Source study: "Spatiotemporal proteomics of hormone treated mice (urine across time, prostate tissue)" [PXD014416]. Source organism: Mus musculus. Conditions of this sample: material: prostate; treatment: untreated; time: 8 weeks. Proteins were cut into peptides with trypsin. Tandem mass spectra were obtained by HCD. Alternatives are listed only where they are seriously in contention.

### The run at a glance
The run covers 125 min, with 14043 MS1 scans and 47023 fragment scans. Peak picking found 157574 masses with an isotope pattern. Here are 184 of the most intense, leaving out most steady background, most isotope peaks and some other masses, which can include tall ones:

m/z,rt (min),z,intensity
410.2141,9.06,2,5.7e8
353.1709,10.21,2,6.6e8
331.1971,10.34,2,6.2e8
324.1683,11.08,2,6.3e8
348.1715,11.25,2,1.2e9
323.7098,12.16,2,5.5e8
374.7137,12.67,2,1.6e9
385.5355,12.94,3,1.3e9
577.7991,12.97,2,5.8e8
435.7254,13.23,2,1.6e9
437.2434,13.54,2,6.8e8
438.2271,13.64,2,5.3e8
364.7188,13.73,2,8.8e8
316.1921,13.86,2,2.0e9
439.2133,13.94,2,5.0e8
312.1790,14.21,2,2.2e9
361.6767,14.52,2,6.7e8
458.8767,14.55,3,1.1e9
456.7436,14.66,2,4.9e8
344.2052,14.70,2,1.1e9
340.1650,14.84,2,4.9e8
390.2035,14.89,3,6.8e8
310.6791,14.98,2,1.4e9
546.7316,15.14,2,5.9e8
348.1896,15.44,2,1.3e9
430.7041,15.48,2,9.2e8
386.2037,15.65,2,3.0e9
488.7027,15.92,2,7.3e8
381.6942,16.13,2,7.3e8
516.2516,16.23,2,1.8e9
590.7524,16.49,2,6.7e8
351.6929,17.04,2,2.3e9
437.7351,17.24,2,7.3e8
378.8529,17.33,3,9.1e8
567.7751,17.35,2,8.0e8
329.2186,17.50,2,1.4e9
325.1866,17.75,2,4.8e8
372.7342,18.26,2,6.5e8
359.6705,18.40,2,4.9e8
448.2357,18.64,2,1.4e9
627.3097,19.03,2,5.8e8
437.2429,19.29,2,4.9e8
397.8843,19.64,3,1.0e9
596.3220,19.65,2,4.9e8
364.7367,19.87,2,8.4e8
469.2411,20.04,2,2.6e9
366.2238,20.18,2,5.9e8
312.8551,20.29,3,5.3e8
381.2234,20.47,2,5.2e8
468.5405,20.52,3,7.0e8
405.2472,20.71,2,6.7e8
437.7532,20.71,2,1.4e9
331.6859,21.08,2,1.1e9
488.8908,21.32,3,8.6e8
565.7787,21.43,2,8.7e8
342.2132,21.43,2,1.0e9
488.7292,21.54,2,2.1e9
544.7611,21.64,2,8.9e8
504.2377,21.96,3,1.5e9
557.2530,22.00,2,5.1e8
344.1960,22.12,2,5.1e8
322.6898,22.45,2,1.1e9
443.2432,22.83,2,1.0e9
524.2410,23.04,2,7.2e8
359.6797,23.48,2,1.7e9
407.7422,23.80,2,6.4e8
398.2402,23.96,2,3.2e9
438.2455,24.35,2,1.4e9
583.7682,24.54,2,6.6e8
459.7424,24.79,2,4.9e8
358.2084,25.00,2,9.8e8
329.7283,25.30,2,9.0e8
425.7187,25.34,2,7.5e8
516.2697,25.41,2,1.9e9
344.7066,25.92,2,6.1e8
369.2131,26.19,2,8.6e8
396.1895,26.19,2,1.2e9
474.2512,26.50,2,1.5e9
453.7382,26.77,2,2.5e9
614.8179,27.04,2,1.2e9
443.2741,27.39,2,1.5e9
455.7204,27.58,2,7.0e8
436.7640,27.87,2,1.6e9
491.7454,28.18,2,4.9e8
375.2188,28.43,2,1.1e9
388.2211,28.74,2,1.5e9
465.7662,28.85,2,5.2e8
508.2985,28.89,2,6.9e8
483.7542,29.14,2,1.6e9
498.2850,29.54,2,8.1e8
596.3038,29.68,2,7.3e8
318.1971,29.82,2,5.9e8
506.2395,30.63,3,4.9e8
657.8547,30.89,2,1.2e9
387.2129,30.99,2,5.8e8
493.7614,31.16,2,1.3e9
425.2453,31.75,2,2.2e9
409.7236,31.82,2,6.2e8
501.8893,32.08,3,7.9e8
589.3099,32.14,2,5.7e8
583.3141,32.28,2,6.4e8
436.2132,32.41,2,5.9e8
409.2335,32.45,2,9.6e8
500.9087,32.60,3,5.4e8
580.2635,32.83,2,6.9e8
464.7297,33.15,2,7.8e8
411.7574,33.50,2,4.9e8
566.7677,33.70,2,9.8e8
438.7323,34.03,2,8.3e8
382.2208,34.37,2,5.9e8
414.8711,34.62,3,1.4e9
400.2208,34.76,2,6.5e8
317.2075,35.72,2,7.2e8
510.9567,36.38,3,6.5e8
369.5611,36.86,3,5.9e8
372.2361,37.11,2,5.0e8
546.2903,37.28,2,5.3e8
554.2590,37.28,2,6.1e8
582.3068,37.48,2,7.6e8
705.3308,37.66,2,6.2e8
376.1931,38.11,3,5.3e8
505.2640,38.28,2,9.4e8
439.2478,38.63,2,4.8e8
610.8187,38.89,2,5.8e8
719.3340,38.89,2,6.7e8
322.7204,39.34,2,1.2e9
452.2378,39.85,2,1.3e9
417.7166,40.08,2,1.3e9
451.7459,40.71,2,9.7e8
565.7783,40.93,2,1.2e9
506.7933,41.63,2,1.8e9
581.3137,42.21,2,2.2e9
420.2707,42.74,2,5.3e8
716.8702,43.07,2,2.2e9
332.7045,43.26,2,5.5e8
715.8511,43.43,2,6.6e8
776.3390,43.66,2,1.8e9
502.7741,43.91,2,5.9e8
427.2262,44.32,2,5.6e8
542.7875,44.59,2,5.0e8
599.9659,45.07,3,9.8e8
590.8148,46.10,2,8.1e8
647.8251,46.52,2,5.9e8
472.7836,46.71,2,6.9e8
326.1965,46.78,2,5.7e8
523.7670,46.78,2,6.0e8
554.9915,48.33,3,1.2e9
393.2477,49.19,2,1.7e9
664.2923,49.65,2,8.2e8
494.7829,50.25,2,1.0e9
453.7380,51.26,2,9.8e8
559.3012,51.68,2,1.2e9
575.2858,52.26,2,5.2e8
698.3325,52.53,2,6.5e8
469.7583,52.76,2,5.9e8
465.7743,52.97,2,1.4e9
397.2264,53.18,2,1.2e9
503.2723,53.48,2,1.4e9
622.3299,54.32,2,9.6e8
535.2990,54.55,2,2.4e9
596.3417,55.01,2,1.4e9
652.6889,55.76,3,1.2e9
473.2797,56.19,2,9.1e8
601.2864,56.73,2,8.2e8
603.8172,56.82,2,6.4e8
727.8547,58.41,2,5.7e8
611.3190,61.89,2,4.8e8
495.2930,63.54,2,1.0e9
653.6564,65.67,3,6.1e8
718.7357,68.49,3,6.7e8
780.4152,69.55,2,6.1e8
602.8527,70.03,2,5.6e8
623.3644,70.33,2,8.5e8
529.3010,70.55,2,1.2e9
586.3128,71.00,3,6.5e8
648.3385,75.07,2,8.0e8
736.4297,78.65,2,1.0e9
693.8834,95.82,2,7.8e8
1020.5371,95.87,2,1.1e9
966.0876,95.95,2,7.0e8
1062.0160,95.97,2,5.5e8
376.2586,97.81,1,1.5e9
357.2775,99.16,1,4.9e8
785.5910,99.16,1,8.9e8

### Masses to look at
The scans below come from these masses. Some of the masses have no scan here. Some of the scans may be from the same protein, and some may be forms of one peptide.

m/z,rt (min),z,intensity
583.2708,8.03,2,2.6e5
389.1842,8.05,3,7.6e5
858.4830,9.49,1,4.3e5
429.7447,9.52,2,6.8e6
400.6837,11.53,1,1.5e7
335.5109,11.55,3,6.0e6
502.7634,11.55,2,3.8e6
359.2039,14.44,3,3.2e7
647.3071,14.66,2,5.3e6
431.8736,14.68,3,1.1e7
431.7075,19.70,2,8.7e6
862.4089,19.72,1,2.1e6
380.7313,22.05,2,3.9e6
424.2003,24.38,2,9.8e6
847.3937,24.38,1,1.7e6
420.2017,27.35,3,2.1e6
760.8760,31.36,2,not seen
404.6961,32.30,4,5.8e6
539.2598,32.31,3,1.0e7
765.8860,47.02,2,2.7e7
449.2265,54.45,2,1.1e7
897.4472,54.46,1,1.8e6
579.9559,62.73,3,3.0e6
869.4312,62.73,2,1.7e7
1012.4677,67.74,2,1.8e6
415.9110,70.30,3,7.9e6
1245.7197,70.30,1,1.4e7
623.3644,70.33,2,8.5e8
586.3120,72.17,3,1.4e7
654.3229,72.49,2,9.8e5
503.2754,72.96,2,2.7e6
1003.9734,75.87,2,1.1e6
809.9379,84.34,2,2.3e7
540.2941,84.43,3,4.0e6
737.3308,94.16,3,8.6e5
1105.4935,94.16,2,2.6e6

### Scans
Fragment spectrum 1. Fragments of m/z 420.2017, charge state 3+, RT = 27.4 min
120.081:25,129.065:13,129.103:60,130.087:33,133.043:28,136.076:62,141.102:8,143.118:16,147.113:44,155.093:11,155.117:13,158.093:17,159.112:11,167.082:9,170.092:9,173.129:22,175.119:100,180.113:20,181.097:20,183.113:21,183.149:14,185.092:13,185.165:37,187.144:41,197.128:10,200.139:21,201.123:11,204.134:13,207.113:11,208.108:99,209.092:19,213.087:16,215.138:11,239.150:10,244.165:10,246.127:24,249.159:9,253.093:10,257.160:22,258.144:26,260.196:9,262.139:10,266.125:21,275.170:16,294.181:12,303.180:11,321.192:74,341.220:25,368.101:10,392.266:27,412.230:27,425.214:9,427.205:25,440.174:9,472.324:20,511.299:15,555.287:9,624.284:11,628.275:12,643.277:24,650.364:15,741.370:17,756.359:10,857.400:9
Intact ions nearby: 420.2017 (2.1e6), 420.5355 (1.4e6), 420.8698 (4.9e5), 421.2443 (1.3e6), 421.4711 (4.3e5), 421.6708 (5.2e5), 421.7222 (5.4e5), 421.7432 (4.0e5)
Labelled peaks: 175.12 = y1; 427.21 = y3; 643.28 = y5; 756.36 = y6; 857.40 = y7; 129.07 = b2; 158.09 = y1-NH3; 133.04 = imm C(cam)
Sequence: GAC[+57.0215]LTLTDHDR (confidence 80%); M[+15.9949]PDGSMLVHQK (confidence 5%)

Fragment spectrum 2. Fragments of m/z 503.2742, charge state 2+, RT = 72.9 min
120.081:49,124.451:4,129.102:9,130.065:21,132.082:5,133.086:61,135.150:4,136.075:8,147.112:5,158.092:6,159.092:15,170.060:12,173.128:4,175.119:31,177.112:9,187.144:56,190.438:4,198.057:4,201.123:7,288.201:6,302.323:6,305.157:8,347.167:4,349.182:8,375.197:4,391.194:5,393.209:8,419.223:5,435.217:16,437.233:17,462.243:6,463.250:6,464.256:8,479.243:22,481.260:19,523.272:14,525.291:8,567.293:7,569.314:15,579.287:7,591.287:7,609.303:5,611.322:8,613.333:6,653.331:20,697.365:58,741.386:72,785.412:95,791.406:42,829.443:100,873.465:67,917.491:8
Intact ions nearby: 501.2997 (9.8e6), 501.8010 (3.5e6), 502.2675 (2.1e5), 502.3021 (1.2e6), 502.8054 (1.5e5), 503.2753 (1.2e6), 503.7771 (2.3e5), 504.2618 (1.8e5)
Labelled peaks: nothing assigned
Sequence: not identified

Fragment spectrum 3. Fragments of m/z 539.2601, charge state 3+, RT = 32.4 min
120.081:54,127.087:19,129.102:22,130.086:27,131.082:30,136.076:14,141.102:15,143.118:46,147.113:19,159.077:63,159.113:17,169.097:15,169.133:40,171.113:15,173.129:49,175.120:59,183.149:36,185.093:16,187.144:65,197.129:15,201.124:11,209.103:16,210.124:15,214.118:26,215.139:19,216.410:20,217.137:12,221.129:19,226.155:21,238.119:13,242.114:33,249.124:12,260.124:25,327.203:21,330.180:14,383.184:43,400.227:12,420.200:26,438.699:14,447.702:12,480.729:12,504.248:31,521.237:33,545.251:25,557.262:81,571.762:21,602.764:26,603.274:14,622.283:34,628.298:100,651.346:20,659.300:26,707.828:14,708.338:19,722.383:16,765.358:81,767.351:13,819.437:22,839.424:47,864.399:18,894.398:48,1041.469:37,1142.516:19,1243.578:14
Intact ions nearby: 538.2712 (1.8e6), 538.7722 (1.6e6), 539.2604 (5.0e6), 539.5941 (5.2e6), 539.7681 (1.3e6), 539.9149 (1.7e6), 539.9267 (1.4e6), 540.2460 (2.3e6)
Labelled peaks: 175.12 = y1; 420.20 = y3; 557.26 = y4; 628.30 = y5; 765.36 = y6; 383.18 = y6++; 894.40 = y7; 447.70 = y7++; 1041.47 = y8; 521.24 = y8++; 1142.52 = y9; 571.76 = y9++; 1243.58 = y10; 622.28 = y10++; 159.08 = b2; 260.12 = b3; 722.38 = b7; 438.70 = y7-H2O++; 242.11 = b3-H2O; 131.08 = a2; 187.14 = TI-CO internal; 197.13 = TI-H2O internal; 209.10 = HA internal; 215.14 = TI internal; 221.13 = TF-CO internal; 249.12 = TF internal; 120.08 = imm F
Sequence: TGTITTFEHAHNMR (confidence 99%)

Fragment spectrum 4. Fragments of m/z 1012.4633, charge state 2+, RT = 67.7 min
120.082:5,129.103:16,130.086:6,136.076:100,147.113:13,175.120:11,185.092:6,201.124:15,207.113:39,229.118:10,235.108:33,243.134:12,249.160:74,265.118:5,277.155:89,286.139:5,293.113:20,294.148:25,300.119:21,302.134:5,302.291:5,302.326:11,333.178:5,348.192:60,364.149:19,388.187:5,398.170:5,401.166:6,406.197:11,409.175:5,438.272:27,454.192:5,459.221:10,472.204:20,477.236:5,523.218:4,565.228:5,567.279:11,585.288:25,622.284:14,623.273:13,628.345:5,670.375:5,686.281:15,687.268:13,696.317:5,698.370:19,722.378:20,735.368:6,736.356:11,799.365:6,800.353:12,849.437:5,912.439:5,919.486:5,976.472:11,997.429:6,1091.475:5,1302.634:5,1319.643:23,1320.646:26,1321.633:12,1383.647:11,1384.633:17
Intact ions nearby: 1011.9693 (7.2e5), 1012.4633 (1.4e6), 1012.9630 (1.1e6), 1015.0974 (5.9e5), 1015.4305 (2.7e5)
Labelled peaks: 147.11 = y1; 294.15 = y2; 409.18 = y3; 687.27 = y5; 800.35 = y6; 1384.63 = y12; 277.16 = b2; 348.19 = b3; 129.10 = y1-H2O; 130.09 = y1-NH3; 736.36 = y6-CH4SO; 849.44 = y7-CH4SO; 622.28 = b5-H2O; 1319.64 = b12-H2O; 249.16 = a2; 185.09 = PS internal; 207.11 = YA-CO internal; 235.11 = YA internal; 265.12 = YE-CO internal; 293.11 = YE internal; 300.12 = PSD internal; 364.15 = AYE internal; 398.17 = YAY internal; 401.17 = PSDT internal; 472.20 = PSDTA internal; 585.29 = PSDTAL internal; 136.08 = imm Y; 1320.65 = b12-H2O M+1
Sequence: LYAYEPSDTALLYDN[+0.9840]M[+15.9949]K (confidence 75%)

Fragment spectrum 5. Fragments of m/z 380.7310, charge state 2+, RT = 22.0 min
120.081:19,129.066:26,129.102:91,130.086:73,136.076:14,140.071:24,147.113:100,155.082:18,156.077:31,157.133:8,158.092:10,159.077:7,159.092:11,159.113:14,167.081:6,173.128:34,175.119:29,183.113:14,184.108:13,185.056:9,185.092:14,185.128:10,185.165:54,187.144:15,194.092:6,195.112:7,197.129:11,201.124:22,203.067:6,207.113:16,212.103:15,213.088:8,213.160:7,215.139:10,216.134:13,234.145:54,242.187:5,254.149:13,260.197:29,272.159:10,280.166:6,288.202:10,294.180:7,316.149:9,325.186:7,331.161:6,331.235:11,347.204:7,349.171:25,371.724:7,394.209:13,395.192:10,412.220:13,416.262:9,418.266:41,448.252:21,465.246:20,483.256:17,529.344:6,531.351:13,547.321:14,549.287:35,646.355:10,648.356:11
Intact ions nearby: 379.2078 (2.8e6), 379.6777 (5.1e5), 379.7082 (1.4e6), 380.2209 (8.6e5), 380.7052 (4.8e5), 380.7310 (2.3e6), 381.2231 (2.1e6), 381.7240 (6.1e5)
Labelled peaks: 147.11 = y1; 260.20 = y2; 331.24 = y3; 418.27 = y4; 531.35 = y5; 129.10 = y1-H2O; 130.09 = y1-NH3; 242.19 = y2-H2O; 201.12 = y4-NH3++; 212.10 = b2-H2O; 213.09 = b2-NH3; 325.19 = b3-H2O; 412.22 = b4-H2O; 483.26 = b5-H2O; 371.72 = precursor-H2O++; 254.15 = LSA-H2O internal; 272.16 = LSA internal
Sequence: QTLSALK (confidence 99%)

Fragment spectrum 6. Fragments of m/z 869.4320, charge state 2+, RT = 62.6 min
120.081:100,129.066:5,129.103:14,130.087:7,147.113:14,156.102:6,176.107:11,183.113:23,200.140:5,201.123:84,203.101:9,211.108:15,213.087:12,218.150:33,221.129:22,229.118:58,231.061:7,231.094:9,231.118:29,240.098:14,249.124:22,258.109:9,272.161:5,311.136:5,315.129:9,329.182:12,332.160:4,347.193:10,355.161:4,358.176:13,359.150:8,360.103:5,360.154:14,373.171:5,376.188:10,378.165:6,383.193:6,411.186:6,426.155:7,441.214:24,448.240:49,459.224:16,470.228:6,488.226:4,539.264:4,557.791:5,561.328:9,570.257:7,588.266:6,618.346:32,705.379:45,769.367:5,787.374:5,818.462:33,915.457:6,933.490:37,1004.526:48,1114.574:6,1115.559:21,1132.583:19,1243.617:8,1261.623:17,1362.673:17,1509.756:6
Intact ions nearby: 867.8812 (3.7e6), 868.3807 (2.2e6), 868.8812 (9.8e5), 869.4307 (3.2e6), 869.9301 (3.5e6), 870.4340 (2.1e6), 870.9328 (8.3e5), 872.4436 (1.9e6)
Labelled peaks: 147.11 = y1; 218.15 = y2; 347.19 = y3; 448.24 = y4; 561.33 = y5; 618.35 = y6; 705.38 = y7; 818.46 = y8; 933.49 = y9; 1004.53 = y10; 1132.58 = y11; 1261.62 = y12; 1362.67 = y13; 1509.76 = y14; 229.12 = b2; 376.19 = b3; 129.10 = y1-H2O; 130.09 = y1-NH3; 200.14 = y2-H2O; 329.18 = y3-H2O; 1114.57 = y11-H2O; 1115.56 = y11-NH3; 557.79 = y11-H2O++; 1243.62 = y12-H2O; 211.11 = b2-H2O; 358.18 = b3-H2O; 459.22 = b4-H2O; 588.27 = b5-H2O; 201.12 = a2; 221.13 = FT-CO internal; 240.10 = EQ-H2O internal; 249.12 = FT internal; 258.11 = EQ internal; 272.16 = GIT internal; 315.13 = QAD internal; 360.15 = FTE-H2O internal; 373.17 = DLSG internal; 378.17 = FTE internal; 120.08 = imm F
Sequence: EVFTEQADLSGITEAK (confidence 99%)

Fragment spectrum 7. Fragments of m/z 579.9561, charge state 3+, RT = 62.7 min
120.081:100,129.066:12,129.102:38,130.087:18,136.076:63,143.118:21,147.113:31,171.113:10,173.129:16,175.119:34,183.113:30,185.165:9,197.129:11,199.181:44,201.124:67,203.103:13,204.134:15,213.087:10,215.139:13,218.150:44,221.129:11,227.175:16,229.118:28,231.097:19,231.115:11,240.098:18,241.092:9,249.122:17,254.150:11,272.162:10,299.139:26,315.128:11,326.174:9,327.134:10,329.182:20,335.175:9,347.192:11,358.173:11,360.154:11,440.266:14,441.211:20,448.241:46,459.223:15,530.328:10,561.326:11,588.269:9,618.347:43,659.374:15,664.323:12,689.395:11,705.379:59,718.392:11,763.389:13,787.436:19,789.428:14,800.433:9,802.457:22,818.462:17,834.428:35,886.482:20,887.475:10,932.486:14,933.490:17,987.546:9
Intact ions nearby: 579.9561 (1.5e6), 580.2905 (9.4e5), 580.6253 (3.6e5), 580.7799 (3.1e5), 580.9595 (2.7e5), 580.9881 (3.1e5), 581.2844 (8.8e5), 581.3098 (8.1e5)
Same neutral mass as scan 6, at another charge and at about the same time. Recurring here: that scan's y2, y3, y4, y5, y6, y7, y8 and y9.
Labelled peaks: 147.11 = y1; 218.15 = y2; 347.19 = y3; 448.24 = y4; 561.33 = y5; 618.35 = y6; 705.38 = y7; 818.46 = y8; 933.49 = y9; 229.12 = b2; 129.10 = y1-H2O; 130.09 = y1-NH3; 329.18 = y3-H2O; 272.16 = y5-H2O++; 358.17 = b3-H2O; 459.22 = b4-H2O; 588.27 = b5-H2O; 201.12 = a2; 143.12 = GI-CO internal; 171.11 = GI internal; 197.13 = IT-H2O internal; 203.10 = TE-CO internal; 213.09 = TE-H2O internal; 215.14 = IT internal; 221.13 = FT-CO internal; 231.10 = TE internal; 231.12 = FT-H2O internal; 249.12 = FT internal; 315.13 = QAD internal; 120.08 = imm F
Sequence: EVFTEQADLSGITEAK (confidence 99%)
Likely interfering peptide: GNSLQEILER, charge 2, m/z 579.81; its peaks: 175.12 = y1; 530.33 = y4; 659.37 = y5; 787.44 = y6; 987.55 = y8

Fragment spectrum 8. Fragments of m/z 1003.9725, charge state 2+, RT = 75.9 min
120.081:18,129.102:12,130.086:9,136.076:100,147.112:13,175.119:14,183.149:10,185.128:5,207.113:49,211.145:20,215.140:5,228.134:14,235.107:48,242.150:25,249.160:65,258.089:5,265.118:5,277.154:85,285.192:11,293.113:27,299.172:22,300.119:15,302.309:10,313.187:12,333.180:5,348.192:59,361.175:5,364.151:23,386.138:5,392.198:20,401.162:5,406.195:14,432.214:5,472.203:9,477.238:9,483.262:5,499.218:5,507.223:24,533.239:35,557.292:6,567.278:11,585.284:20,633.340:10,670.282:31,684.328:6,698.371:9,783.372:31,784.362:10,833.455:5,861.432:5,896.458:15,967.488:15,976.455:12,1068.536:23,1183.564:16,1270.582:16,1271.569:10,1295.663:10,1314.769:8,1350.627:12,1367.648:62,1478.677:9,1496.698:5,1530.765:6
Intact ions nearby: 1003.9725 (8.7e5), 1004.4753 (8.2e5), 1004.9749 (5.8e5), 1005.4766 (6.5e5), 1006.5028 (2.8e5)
Labelled peaks: 147.11 = y1; 392.20 = y3; 507.22 = y4; 670.28 = y5; 783.37 = y6; 896.46 = y7; 967.49 = y8; 1068.54 = y9; 1183.56 = y10; 1270.58 = y11; 1367.65 = y12; 684.33 = y12++; 1496.70 = y13; 277.15 = b2; 348.19 = b3; 129.10 = y1-H2O; 130.09 = y1-NH3; 1350.63 = y12-NH3; 1478.68 = y13-H2O; 249.16 = a2; 185.13 = AL internal; 207.11 = YA-CO internal; 235.11 = YA internal; 265.12 = YE-CO internal; 293.11 = YE internal; 300.12 = PSD internal; 364.15 = AYE internal; 472.20 = PSDTA internal; 585.28 = PSDTAL internal; 136.08 = imm Y
Sequence: LYAYEPSDTALLYDNMK (confidence 99%)

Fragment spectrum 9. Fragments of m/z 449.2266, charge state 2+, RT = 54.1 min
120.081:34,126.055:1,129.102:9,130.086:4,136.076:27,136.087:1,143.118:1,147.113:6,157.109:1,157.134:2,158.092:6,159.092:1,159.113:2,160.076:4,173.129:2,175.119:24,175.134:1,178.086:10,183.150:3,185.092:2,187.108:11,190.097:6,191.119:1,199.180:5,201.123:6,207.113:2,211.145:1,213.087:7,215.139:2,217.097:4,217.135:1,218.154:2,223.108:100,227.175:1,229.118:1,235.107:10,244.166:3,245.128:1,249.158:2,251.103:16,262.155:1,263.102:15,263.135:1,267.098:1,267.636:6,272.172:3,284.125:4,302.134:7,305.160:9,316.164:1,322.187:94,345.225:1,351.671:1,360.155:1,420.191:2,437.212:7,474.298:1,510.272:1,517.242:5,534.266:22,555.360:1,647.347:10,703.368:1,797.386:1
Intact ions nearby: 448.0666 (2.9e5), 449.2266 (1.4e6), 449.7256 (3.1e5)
Labelled peaks: 175.12 = y1; 322.19 = y2; 437.21 = y3; 534.27 = y4; 267.64 = y4++; 647.35 = y5; 251.10 = b2; 157.11 = y1-H2O; 158.09 = y1-NH3; 305.16 = y2-NH3; 420.19 = y3-NH3; 517.24 = y4-NH3; 223.11 = a2; 183.15 = LP-CO internal; 185.09 = PD-CO internal; 211.15 = LP internal; 213.09 = PD internal; 235.11 = DF-CO internal; 263.10 = DF internal; 360.16 = PDF internal; 120.08 = imm F; 136.08 = imm Y
Sequence: SYLPDFR (confidence 99%)

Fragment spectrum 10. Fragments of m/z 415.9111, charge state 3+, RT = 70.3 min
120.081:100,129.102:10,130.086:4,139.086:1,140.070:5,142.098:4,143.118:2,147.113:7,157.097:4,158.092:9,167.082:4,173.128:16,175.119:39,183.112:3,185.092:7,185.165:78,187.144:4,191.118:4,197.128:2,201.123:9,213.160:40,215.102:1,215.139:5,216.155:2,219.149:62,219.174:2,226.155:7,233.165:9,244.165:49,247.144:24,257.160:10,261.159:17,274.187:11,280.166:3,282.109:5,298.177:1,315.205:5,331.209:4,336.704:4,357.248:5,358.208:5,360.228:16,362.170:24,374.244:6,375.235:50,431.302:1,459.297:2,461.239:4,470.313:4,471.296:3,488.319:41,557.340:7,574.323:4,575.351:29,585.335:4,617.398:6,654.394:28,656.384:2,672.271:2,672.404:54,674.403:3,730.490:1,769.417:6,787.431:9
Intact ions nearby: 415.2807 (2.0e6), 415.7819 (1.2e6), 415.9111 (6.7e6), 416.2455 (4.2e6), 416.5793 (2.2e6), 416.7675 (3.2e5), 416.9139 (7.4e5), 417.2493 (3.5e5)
Labelled peaks: 175.12 = y1; 274.19 = y2; 375.24 = y3; 488.32 = y4; 575.35 = y5; 672.40 = y6; 336.70 = y6++; 787.43 = y7; 213.16 = b2; 360.23 = b3; 459.30 = b4; 574.32 = b5; 158.09 = y1-NH3; 257.16 = y2-NH3; 358.21 = y3-NH3; 470.31 = y4-H2O; 471.30 = y4-NH3; 557.34 = y5-H2O; 654.39 = y6-H2O; 769.42 = y7-H2O; 185.17 = a2; 431.30 = a4; 157.10 = PS-CO internal; 167.08 = PS-H2O internal; 173.13 = SL-CO internal; 183.11 = SL-H2O internal; 185.09 = PS internal; 187.14 = LT-CO internal; 197.13 = LT-H2O internal; 201.12 = SL internal; 215.10 = VD internal; 215.14 = LT internal; 219.15 = VF-CO internal; 247.14 = VF internal; 280.17 = PSL-H2O internal; 298.18 = PSL internal; 362.17 = FVD internal; 461.24 = VFVD internal; 120.08 = imm F
Sequence: IVFVDPSLTVR (confidence 99%)

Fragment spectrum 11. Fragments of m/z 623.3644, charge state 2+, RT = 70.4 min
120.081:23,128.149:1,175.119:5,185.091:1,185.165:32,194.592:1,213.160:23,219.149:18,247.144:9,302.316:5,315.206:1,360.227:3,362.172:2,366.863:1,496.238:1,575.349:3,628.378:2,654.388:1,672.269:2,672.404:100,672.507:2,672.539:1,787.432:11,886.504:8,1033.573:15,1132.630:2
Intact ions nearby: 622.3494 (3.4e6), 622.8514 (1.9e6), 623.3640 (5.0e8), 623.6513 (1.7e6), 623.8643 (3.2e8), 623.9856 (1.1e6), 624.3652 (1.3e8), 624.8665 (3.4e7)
Same neutral mass as scan 10, at another charge and at about the same time. The peaks in common include that scan's b2, b3, y1, y5, y6 and y7.
Labelled peaks: 175.12 = y1; 575.35 = y5; 672.40 = y6; 787.43 = y7; 886.50 = y8; 1033.57 = y9; 1132.63 = y10; 213.16 = b2; 360.23 = b3; 654.39 = y6-H2O; 185.17 = a2; 185.09 = PS internal; 219.15 = VF-CO internal; 247.14 = VF internal; 362.17 = FVD internal; 120.08 = imm F
Sequence: IVFVDPSLTVR (confidence 99%)

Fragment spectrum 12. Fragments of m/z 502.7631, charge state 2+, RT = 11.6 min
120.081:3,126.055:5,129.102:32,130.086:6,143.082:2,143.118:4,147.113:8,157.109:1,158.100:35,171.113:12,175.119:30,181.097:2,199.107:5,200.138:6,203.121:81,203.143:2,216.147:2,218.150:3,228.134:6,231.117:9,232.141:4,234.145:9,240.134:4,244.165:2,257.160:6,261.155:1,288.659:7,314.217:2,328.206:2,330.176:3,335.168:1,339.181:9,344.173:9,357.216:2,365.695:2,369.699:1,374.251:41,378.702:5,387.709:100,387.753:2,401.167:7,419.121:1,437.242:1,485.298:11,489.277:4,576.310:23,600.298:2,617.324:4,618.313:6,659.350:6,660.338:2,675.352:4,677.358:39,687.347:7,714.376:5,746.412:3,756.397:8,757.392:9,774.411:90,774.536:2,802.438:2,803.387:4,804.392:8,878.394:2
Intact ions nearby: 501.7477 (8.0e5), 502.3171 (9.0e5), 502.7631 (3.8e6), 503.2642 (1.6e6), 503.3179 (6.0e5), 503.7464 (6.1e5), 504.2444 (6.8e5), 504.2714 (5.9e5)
Labelled peaks: 175.12 = y1; 232.14 = y2; 374.25 = y3; 489.28 = y4; 576.31 = y5; 288.66 = y5++; 677.36 = y6; 339.18 = y6++; 774.41 = y7; 387.71 = y7++; 437.24 = y8++; 231.12 = b2; 157.11 = y1-H2O; 659.35 = y6-H2O; 660.34 = y6-NH3; 330.18 = y6-H2O++; 756.40 = y7-H2O; 378.70 = y7-H2O++; 203.12 = a2; 171.11 = PT-CO internal; 181.10 = PT-H2O internal; 199.11 = PT internal; 200.14 = K[+14.0157]G internal; 401.17 = PTSD internal; 600.30 = PTSDK[+14.0157]G internal
Sequence: MVPTSDK[+14.0157]GR (confidence 85%)

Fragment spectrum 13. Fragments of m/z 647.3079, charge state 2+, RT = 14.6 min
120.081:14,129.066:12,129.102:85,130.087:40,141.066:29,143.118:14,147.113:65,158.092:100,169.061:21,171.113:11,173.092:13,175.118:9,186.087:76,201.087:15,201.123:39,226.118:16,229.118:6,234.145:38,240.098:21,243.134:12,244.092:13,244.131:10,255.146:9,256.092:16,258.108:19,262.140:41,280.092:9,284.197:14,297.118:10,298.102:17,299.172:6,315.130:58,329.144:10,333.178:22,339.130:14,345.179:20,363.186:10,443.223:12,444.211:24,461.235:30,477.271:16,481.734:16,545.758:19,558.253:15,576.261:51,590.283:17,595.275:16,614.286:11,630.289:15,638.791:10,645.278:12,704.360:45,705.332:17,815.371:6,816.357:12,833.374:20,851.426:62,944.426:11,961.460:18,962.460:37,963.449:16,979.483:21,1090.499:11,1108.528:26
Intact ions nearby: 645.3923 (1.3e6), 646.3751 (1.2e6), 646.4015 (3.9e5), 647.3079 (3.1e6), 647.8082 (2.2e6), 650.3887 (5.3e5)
Labelled peaks: 147.11 = y1; 262.14 = y2; 333.18 = y3; 461.24 = y4; 576.26 = y5; 704.36 = y6; 851.43 = y7; 979.48 = y8; 1108.53 = y9; 590.28 = y10++; 186.09 = b2; 315.13 = b3; 833.37 = b7; 129.10 = y1-H2O; 130.09 = y1-NH3; 244.13 = y2-H2O; 443.22 = y4-H2O; 444.21 = y4-NH3; 558.25 = y5-H2O; 962.46 = y8-NH3; 481.73 = y8-NH3++; 545.76 = y9-H2O++; 169.06 = b2-NH3; 297.12 = b3-H2O; 298.10 = b3-NH3; 815.37 = b7-H2O; 816.36 = b7-NH3; 158.09 = a2; 638.79 = precursor-NH3++; 173.09 = AE-CO internal; 201.09 = AE internal; 240.10 = EQ-H2O internal; 244.09 = DQ internal; 258.11 = EQ internal; 329.14 = AEQ internal; 120.08 = imm F
Sequence: NAEQFKDQADK (confidence 99%)

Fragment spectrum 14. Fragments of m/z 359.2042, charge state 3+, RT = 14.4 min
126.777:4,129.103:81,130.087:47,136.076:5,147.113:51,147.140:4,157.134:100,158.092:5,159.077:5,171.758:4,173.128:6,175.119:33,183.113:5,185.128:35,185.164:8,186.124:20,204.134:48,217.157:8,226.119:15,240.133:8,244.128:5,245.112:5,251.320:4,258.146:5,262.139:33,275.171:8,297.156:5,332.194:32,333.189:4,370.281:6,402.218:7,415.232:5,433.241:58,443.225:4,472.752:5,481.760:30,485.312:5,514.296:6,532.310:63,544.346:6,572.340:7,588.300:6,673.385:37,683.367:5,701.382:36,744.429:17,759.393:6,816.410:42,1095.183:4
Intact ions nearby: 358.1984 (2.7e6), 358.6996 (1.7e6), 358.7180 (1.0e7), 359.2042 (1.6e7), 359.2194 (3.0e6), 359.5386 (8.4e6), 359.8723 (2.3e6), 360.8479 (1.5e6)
Labelled peaks: 147.11 = y1; 258.15 = b2; 485.31 = b4; 572.34 = b5; 701.38 = b6; 129.10 = y1-H2O; 130.09 = y1-NH3; 244.13 = y4-NH3++; 240.13 = b2-H2O; 683.37 = b6-H2O; 544.35 = a5; 673.39 = a6
Sequence: KEVKSEVEK (confidence 98%)

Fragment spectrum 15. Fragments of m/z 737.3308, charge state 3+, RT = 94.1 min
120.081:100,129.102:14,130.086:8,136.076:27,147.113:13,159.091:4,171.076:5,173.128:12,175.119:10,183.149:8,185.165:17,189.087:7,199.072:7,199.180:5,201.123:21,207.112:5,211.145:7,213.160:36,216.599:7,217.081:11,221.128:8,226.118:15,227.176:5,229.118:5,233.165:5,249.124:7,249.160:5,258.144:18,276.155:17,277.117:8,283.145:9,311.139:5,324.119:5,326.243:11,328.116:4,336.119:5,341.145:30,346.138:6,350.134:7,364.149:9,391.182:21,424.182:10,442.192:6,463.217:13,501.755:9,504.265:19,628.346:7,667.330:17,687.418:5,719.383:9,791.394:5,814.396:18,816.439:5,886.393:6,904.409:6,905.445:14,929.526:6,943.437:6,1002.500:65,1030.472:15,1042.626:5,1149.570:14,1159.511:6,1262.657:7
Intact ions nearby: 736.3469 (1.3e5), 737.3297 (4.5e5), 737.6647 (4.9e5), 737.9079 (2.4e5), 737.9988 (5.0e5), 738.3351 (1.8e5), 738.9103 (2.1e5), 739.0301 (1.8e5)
Labelled peaks: 147.11 = y1; 276.16 = y2; 391.18 = y3; 504.27 = y4; 667.33 = y5; 814.40 = y6; 943.44 = y7; 1030.47 = y8; 1159.51 = y9; 201.12 = b2; 463.22 = b4; 904.41 = b8; 129.10 = y1-H2O; 130.09 = y1-NH3; 258.14 = y2-H2O; 886.39 = b8-H2O; 173.13 = a2; 189.09 = DT-CO internal; 199.07 = DT-H2O internal; 217.08 = DT internal; 221.13 = TF-CO internal; 226.12 = PQ internal; 229.12 = LD internal; 249.12 = TF internal; 277.12 = FE internal; 283.15 = FY-CO internal; 311.14 = FY internal; 341.15 = DPQ internal; 346.14 = DTF-H2O internal; 350.13 = SFD internal; 364.15 = DTF internal; 442.19 = PQDT internal; 120.08 = imm F; 136.08 = imm Y
Sequence: ISFDPQDTFESEFYLDEK (confidence 99%)
Likely interfering peptide: VLLFPWTEQSVR, charge 2, m/z 737.91; its peaks: 175.12 = y1; 213.16 = b2; 326.24 = b3; 905.45 = y7; 1002.50 = y8; 1149.57 = y9; 1262.66 = y10

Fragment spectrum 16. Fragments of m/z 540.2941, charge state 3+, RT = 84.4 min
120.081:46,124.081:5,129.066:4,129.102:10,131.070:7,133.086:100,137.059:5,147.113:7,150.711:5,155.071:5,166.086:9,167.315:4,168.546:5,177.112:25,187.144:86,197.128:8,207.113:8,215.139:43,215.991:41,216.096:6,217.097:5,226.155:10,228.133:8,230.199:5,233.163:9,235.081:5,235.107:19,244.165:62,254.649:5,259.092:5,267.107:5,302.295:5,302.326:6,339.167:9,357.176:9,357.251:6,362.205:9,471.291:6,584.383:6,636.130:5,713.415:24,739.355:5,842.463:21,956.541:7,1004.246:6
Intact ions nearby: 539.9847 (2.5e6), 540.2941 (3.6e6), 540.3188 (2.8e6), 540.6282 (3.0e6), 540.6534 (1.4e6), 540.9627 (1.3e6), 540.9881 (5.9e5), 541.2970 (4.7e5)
Labelled peaks: 147.11 = y1; 244.17 = y2; 357.25 = y3; 471.29 = y4; 584.38 = y5; 713.42 = y6; 842.46 = y7; 215.14 = b2; 362.21 = b3; 129.10 = y1-H2O; 226.16 = y2-H2O; 197.13 = b2-H2O; 187.14 = a2; 207.11 = FS-CO internal; 216.10 = SQ internal; 217.10 = FS-H2O internal; 228.13 = LN internal; 235.11 = FS internal; 259.09 = EE internal; 339.17 = ELN-H2O internal; 357.18 = ELN internal; 120.08 = imm F
Sequence: TLFSSQIEELNLPK (confidence 99%)

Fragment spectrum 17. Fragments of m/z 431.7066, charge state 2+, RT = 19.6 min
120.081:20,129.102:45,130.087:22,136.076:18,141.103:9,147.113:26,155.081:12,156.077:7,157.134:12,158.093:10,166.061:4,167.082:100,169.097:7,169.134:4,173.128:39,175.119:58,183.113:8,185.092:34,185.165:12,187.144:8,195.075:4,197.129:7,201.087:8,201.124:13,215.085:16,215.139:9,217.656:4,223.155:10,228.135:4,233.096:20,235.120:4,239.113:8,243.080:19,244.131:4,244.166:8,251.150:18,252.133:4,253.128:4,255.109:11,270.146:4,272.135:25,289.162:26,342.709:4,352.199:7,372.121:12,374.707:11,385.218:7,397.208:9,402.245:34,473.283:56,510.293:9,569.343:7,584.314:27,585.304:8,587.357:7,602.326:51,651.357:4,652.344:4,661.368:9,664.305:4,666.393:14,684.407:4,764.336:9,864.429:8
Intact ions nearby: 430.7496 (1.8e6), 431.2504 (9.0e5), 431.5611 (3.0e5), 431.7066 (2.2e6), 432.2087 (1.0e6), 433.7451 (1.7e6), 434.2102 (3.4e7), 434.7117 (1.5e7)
Labelled peaks: 175.12 = y1; 289.16 = y2; 402.25 = y3; 473.28 = y4; 602.33 = y5; 158.09 = y1-NH3; 272.14 = y2-NH3; 385.22 = y3-NH3; 584.31 = y5-H2O; 585.30 = y5-NH3; 243.08 = b2-H2O; 372.12 = b3-H2O; 233.10 = a2
Sequence: EMEALNR (confidence 99%)

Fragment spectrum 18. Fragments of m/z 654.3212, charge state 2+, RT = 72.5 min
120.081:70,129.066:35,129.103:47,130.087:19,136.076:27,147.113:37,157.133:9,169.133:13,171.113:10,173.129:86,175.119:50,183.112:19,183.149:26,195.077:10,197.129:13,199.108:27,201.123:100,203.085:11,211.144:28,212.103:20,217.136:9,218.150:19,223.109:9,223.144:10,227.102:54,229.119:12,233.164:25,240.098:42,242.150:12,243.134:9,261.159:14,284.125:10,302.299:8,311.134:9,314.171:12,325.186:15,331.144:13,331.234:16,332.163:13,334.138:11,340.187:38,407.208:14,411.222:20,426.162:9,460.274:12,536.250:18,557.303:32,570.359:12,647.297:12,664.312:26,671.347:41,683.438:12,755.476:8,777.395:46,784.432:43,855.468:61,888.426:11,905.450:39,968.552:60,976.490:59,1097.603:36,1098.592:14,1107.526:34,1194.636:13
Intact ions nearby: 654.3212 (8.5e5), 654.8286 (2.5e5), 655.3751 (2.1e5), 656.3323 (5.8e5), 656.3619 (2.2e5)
Labelled peaks: 175.12 = y1; 407.21 = y3; 536.25 = y4; 664.31 = y5; 777.40 = y6; 905.45 = y7; 976.49 = y8; 1107.53 = y9; 201.12 = b2; 332.16 = b3; 888.43 = y7-NH3; 183.11 = b2-H2O; 173.13 = a2; 331.14 = MAQ internal
Sequence: SLMAQLQETMR (confidence 90%)

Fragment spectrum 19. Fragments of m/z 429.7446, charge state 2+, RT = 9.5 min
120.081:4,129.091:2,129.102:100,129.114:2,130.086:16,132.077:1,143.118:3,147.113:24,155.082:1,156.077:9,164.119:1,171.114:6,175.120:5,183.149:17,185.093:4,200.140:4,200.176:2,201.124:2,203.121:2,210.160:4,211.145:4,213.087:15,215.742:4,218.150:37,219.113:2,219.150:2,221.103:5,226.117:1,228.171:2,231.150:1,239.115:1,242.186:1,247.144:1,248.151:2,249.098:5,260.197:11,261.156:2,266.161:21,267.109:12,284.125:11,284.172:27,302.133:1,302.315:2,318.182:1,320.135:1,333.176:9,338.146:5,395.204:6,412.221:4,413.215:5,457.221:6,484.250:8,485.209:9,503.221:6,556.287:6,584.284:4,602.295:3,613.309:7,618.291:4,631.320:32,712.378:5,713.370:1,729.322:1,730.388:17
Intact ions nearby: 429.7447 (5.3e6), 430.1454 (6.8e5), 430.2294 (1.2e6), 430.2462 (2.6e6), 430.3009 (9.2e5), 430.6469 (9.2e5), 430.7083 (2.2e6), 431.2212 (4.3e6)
Labelled peaks: 147.11 = y1; 284.17 = y2; 413.22 = y3; 484.25 = y4; 631.32 = y5; 730.39 = y6; 228.17 = b2; 712.38 = b6; 129.10 = y1-H2O; 130.09 = y1-NH3; 266.16 = y2-H2O; 395.20 = y3-H2O; 613.31 = y5-H2O; 210.16 = b2-H2O; 211.15 = b2-NH3; 200.18 = a2; 318.18 = VFA internal; 320.14 = AEH-H2O internal; 338.15 = AEH internal; 120.08 = imm F
Sequence: KVFAEHK (confidence 99%)

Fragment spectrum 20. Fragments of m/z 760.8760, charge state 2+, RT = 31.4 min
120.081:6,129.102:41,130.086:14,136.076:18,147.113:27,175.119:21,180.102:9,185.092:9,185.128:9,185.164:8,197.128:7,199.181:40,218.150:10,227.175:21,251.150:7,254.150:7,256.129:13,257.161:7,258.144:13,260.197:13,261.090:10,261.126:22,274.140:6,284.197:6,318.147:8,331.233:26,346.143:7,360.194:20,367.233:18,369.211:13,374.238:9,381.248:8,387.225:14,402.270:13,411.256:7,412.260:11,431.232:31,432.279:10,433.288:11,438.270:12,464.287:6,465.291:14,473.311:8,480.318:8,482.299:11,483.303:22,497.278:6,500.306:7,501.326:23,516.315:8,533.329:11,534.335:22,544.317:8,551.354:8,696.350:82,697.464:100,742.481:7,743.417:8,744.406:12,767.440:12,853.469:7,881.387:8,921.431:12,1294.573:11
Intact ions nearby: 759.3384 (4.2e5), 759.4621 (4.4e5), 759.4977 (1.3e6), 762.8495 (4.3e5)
Labelled peaks: 147.11 = y1; 374.24 = y3; 473.31 = y4; 1294.57 = y12; 227.18 = b2; 129.10 = y1-H2O; 130.09 = y1-NH3; 257.16 = y2-H2O; 258.14 = y2-NH3; 199.18 = a2
Sequence: ILDDSDSNTSVVQK (confidence 90%)

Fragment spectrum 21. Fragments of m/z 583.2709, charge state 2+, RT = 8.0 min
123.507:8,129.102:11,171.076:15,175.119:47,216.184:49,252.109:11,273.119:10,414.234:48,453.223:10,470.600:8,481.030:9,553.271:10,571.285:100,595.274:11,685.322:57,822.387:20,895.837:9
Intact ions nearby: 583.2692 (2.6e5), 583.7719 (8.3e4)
Labelled peaks: 175.12 = y1; 571.29 = y5; 685.32 = y6; 822.39 = y7; 273.12 = b3; 553.27 = y5-H2O; 252.11 = HN internal
Sequence: ASNAHNPPSDR (confidence 99%)

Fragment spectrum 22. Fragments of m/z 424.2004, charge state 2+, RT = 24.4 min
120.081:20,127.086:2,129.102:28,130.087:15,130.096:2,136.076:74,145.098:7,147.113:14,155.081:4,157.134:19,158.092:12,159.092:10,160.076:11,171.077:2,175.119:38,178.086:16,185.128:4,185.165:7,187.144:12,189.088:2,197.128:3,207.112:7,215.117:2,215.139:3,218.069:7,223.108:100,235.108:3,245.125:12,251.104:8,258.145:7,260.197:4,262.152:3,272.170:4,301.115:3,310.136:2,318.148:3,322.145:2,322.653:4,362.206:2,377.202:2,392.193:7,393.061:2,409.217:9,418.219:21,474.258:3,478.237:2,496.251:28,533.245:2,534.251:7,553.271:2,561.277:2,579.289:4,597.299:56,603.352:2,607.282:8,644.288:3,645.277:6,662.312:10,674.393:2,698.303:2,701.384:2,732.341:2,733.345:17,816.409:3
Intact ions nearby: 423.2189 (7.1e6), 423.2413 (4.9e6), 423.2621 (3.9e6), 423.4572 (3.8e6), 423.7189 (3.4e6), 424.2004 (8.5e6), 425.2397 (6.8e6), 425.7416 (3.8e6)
Labelled peaks: 175.12 = y1; 262.15 = y2; 409.22 = y3; 496.25 = y4; 597.30 = y5; 251.10 = b2; 158.09 = y1-NH3; 245.13 = y2-NH3; 392.19 = y3-NH3; 478.24 = y4-H2O; 579.29 = y5-H2O; 223.11 = a2; 171.08 = TS-H2O internal; 189.09 = TS internal; 207.11 = SF-CO internal; 235.11 = SF internal; 120.08 = imm F; 136.08 = imm Y
Sequence: SYTSFSR (confidence 99%)

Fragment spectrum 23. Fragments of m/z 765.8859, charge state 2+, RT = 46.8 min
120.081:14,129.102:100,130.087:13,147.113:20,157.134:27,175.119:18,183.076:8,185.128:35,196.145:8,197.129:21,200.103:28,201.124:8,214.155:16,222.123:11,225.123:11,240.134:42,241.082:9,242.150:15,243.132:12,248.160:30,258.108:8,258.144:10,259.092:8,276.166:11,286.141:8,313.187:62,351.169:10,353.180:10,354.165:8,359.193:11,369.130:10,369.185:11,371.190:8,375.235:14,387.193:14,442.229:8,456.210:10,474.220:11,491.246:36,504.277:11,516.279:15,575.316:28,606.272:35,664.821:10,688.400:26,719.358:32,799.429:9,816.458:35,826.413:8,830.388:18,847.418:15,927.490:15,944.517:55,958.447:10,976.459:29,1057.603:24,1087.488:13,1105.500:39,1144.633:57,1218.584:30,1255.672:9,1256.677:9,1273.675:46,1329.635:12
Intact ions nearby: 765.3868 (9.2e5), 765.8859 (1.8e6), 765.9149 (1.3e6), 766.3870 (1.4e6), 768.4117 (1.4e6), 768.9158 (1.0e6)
Labelled peaks: 147.11 = y1; 248.16 = y2; 491.25 = y4; 606.27 = y5; 719.36 = y6; 847.42 = y7; 976.46 = y8; 1105.50 = y9; 1218.58 = y10; 185.13 = b2; 313.19 = b3; 129.10 = y1-H2O; 130.09 = y1-NH3; 359.19 = y3-H2O; 474.22 = y4-NH3; 830.39 = y7-NH3; 958.45 = y8-H2O; 1087.49 = y9-H2O; 664.82 = y11-H2O++; 157.13 = a2; 353.18 = QLE-H2O internal; 371.19 = QLE internal; 442.23 = AQLE internal
Sequence: IAQLEEQLDNETK (confidence 99%)
Likely interfering peptide: EKESLQQLAEVTR, charge 2, m/z 765.91; its peaks: 175.12 = y1; 258.14 = b2; 276.17 = y2; 375.24 = y3; 504.28 = y4; 575.32 = y5; 688.40 = y6; 816.46 = y7; 944.52 = y8; 1057.60 = y9; 1144.63 = y10; 1273.68 = y11

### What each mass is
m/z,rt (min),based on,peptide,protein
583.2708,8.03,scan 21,ASNAHNPPSDR,Slc16a7
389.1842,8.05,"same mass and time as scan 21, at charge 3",ASNAHNPPSDR,Slc16a7
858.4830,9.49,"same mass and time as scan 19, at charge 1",KVFAEHK,Agr2 (or a close relative)
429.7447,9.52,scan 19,KVFAEHK,Agr2 (or a close relative)
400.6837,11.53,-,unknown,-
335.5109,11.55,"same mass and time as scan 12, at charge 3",MVPTSDK[+14.0157]GR,Eef2
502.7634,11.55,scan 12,MVPTSDK[+14.0157]GR,Eef2
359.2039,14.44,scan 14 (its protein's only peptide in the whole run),KEVKSEVEK,Stk10 (rests on one peptide)
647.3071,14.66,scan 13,NAEQFKDQADK,Myh9
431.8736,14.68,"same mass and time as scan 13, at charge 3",NAEQFKDQADK,Myh9
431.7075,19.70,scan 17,EMEALNR,Slc16a7
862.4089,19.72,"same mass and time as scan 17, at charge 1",EMEALNR,Slc16a7
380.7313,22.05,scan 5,QTLSALK,Cmas
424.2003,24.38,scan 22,SYTSFSR,Fam3d
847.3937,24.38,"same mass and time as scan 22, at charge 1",SYTSFSR,Fam3d
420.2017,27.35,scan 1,GAC[+57.0215]LTLTDHDR (uncertain),"Trappc8, if the peptide is right"
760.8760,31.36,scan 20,ILDDSDSNTSVVQK,Ranbp2
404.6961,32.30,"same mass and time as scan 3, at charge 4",TGTITTFEHAHNMR,Eef2
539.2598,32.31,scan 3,TGTITTFEHAHNMR,Eef2
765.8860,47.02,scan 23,IAQLEEQLDNETK,Myh9
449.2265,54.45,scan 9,SYLPDFR,Gfus
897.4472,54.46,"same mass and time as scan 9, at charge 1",SYLPDFR,Gfus
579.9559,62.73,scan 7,EVFTEQADLSGITEAK,Serpina3k
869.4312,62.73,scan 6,EVFTEQADLSGITEAK,Serpina3k
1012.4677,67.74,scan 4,LYAYEPSDTALLYDN[+0.9840]M[+15.9949]K (uncertain),"Agr2, if the peptide is right"
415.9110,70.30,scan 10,IVFVDPSLTVR,Agr2
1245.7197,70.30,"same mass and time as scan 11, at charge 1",IVFVDPSLTVR,Agr2
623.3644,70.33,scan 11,IVFVDPSLTVR,Agr2
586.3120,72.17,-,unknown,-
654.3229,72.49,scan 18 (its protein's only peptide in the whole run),SLMAQLQETMR,Gapvd1 (rests on one peptide)
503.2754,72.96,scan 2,unknown,-
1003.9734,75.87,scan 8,LYAYEPSDTALLYDNMK,Agr2
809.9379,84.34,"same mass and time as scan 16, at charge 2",TLFSSQIEELNLPK,Serpina3k
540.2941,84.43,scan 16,TLFSSQIEELNLPK,Serpina3k
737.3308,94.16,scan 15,ISFDPQDTFESEFYLDEK,Serpina3k (or a close relative)
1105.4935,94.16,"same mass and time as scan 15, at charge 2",ISFDPQDTFESEFYLDEK,Serpina3k (or a close relative)

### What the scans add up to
- Scans 3 and 12: 2 peptides of Elongation factor 2 (Eef2, P58252). These scans cover residues 401-409 and 482-495 of its 858 residues.
- Scans 6, 7, 15 and 16: 3 peptides of Serine (or cysteine) peptidase inhibitor, clade A, member 3K (Serpina3k, A0A0R4J0I1). These scans cover residues 218-235, 301-314 and 335-350 of its 418 residues. 1 of the peptides could also come from a close relative.
- Scans 8, 10, 11 and 19: 3 peptides of Anterior gradient protein 2 homolog (Agr2, O88312). These scans cover residues 89-95, 128-138 and 149-165 of its 175 residues. 1 of the peptides could also come from a close relative. Scan 4 may belong here too.
- Scans 13 and 23: 2 peptides of Myosin-9 (Myh9, Q8VDD5). These scans cover residues 1816-1828 and 1857-1867 of its 1960 residues.
- Scans 17 and 21: 2 peptides of Monocarboxylate transporter 2 (Slc16a7, O70451). These scans cover residues 452-458 and 468-478 of its 484 residues.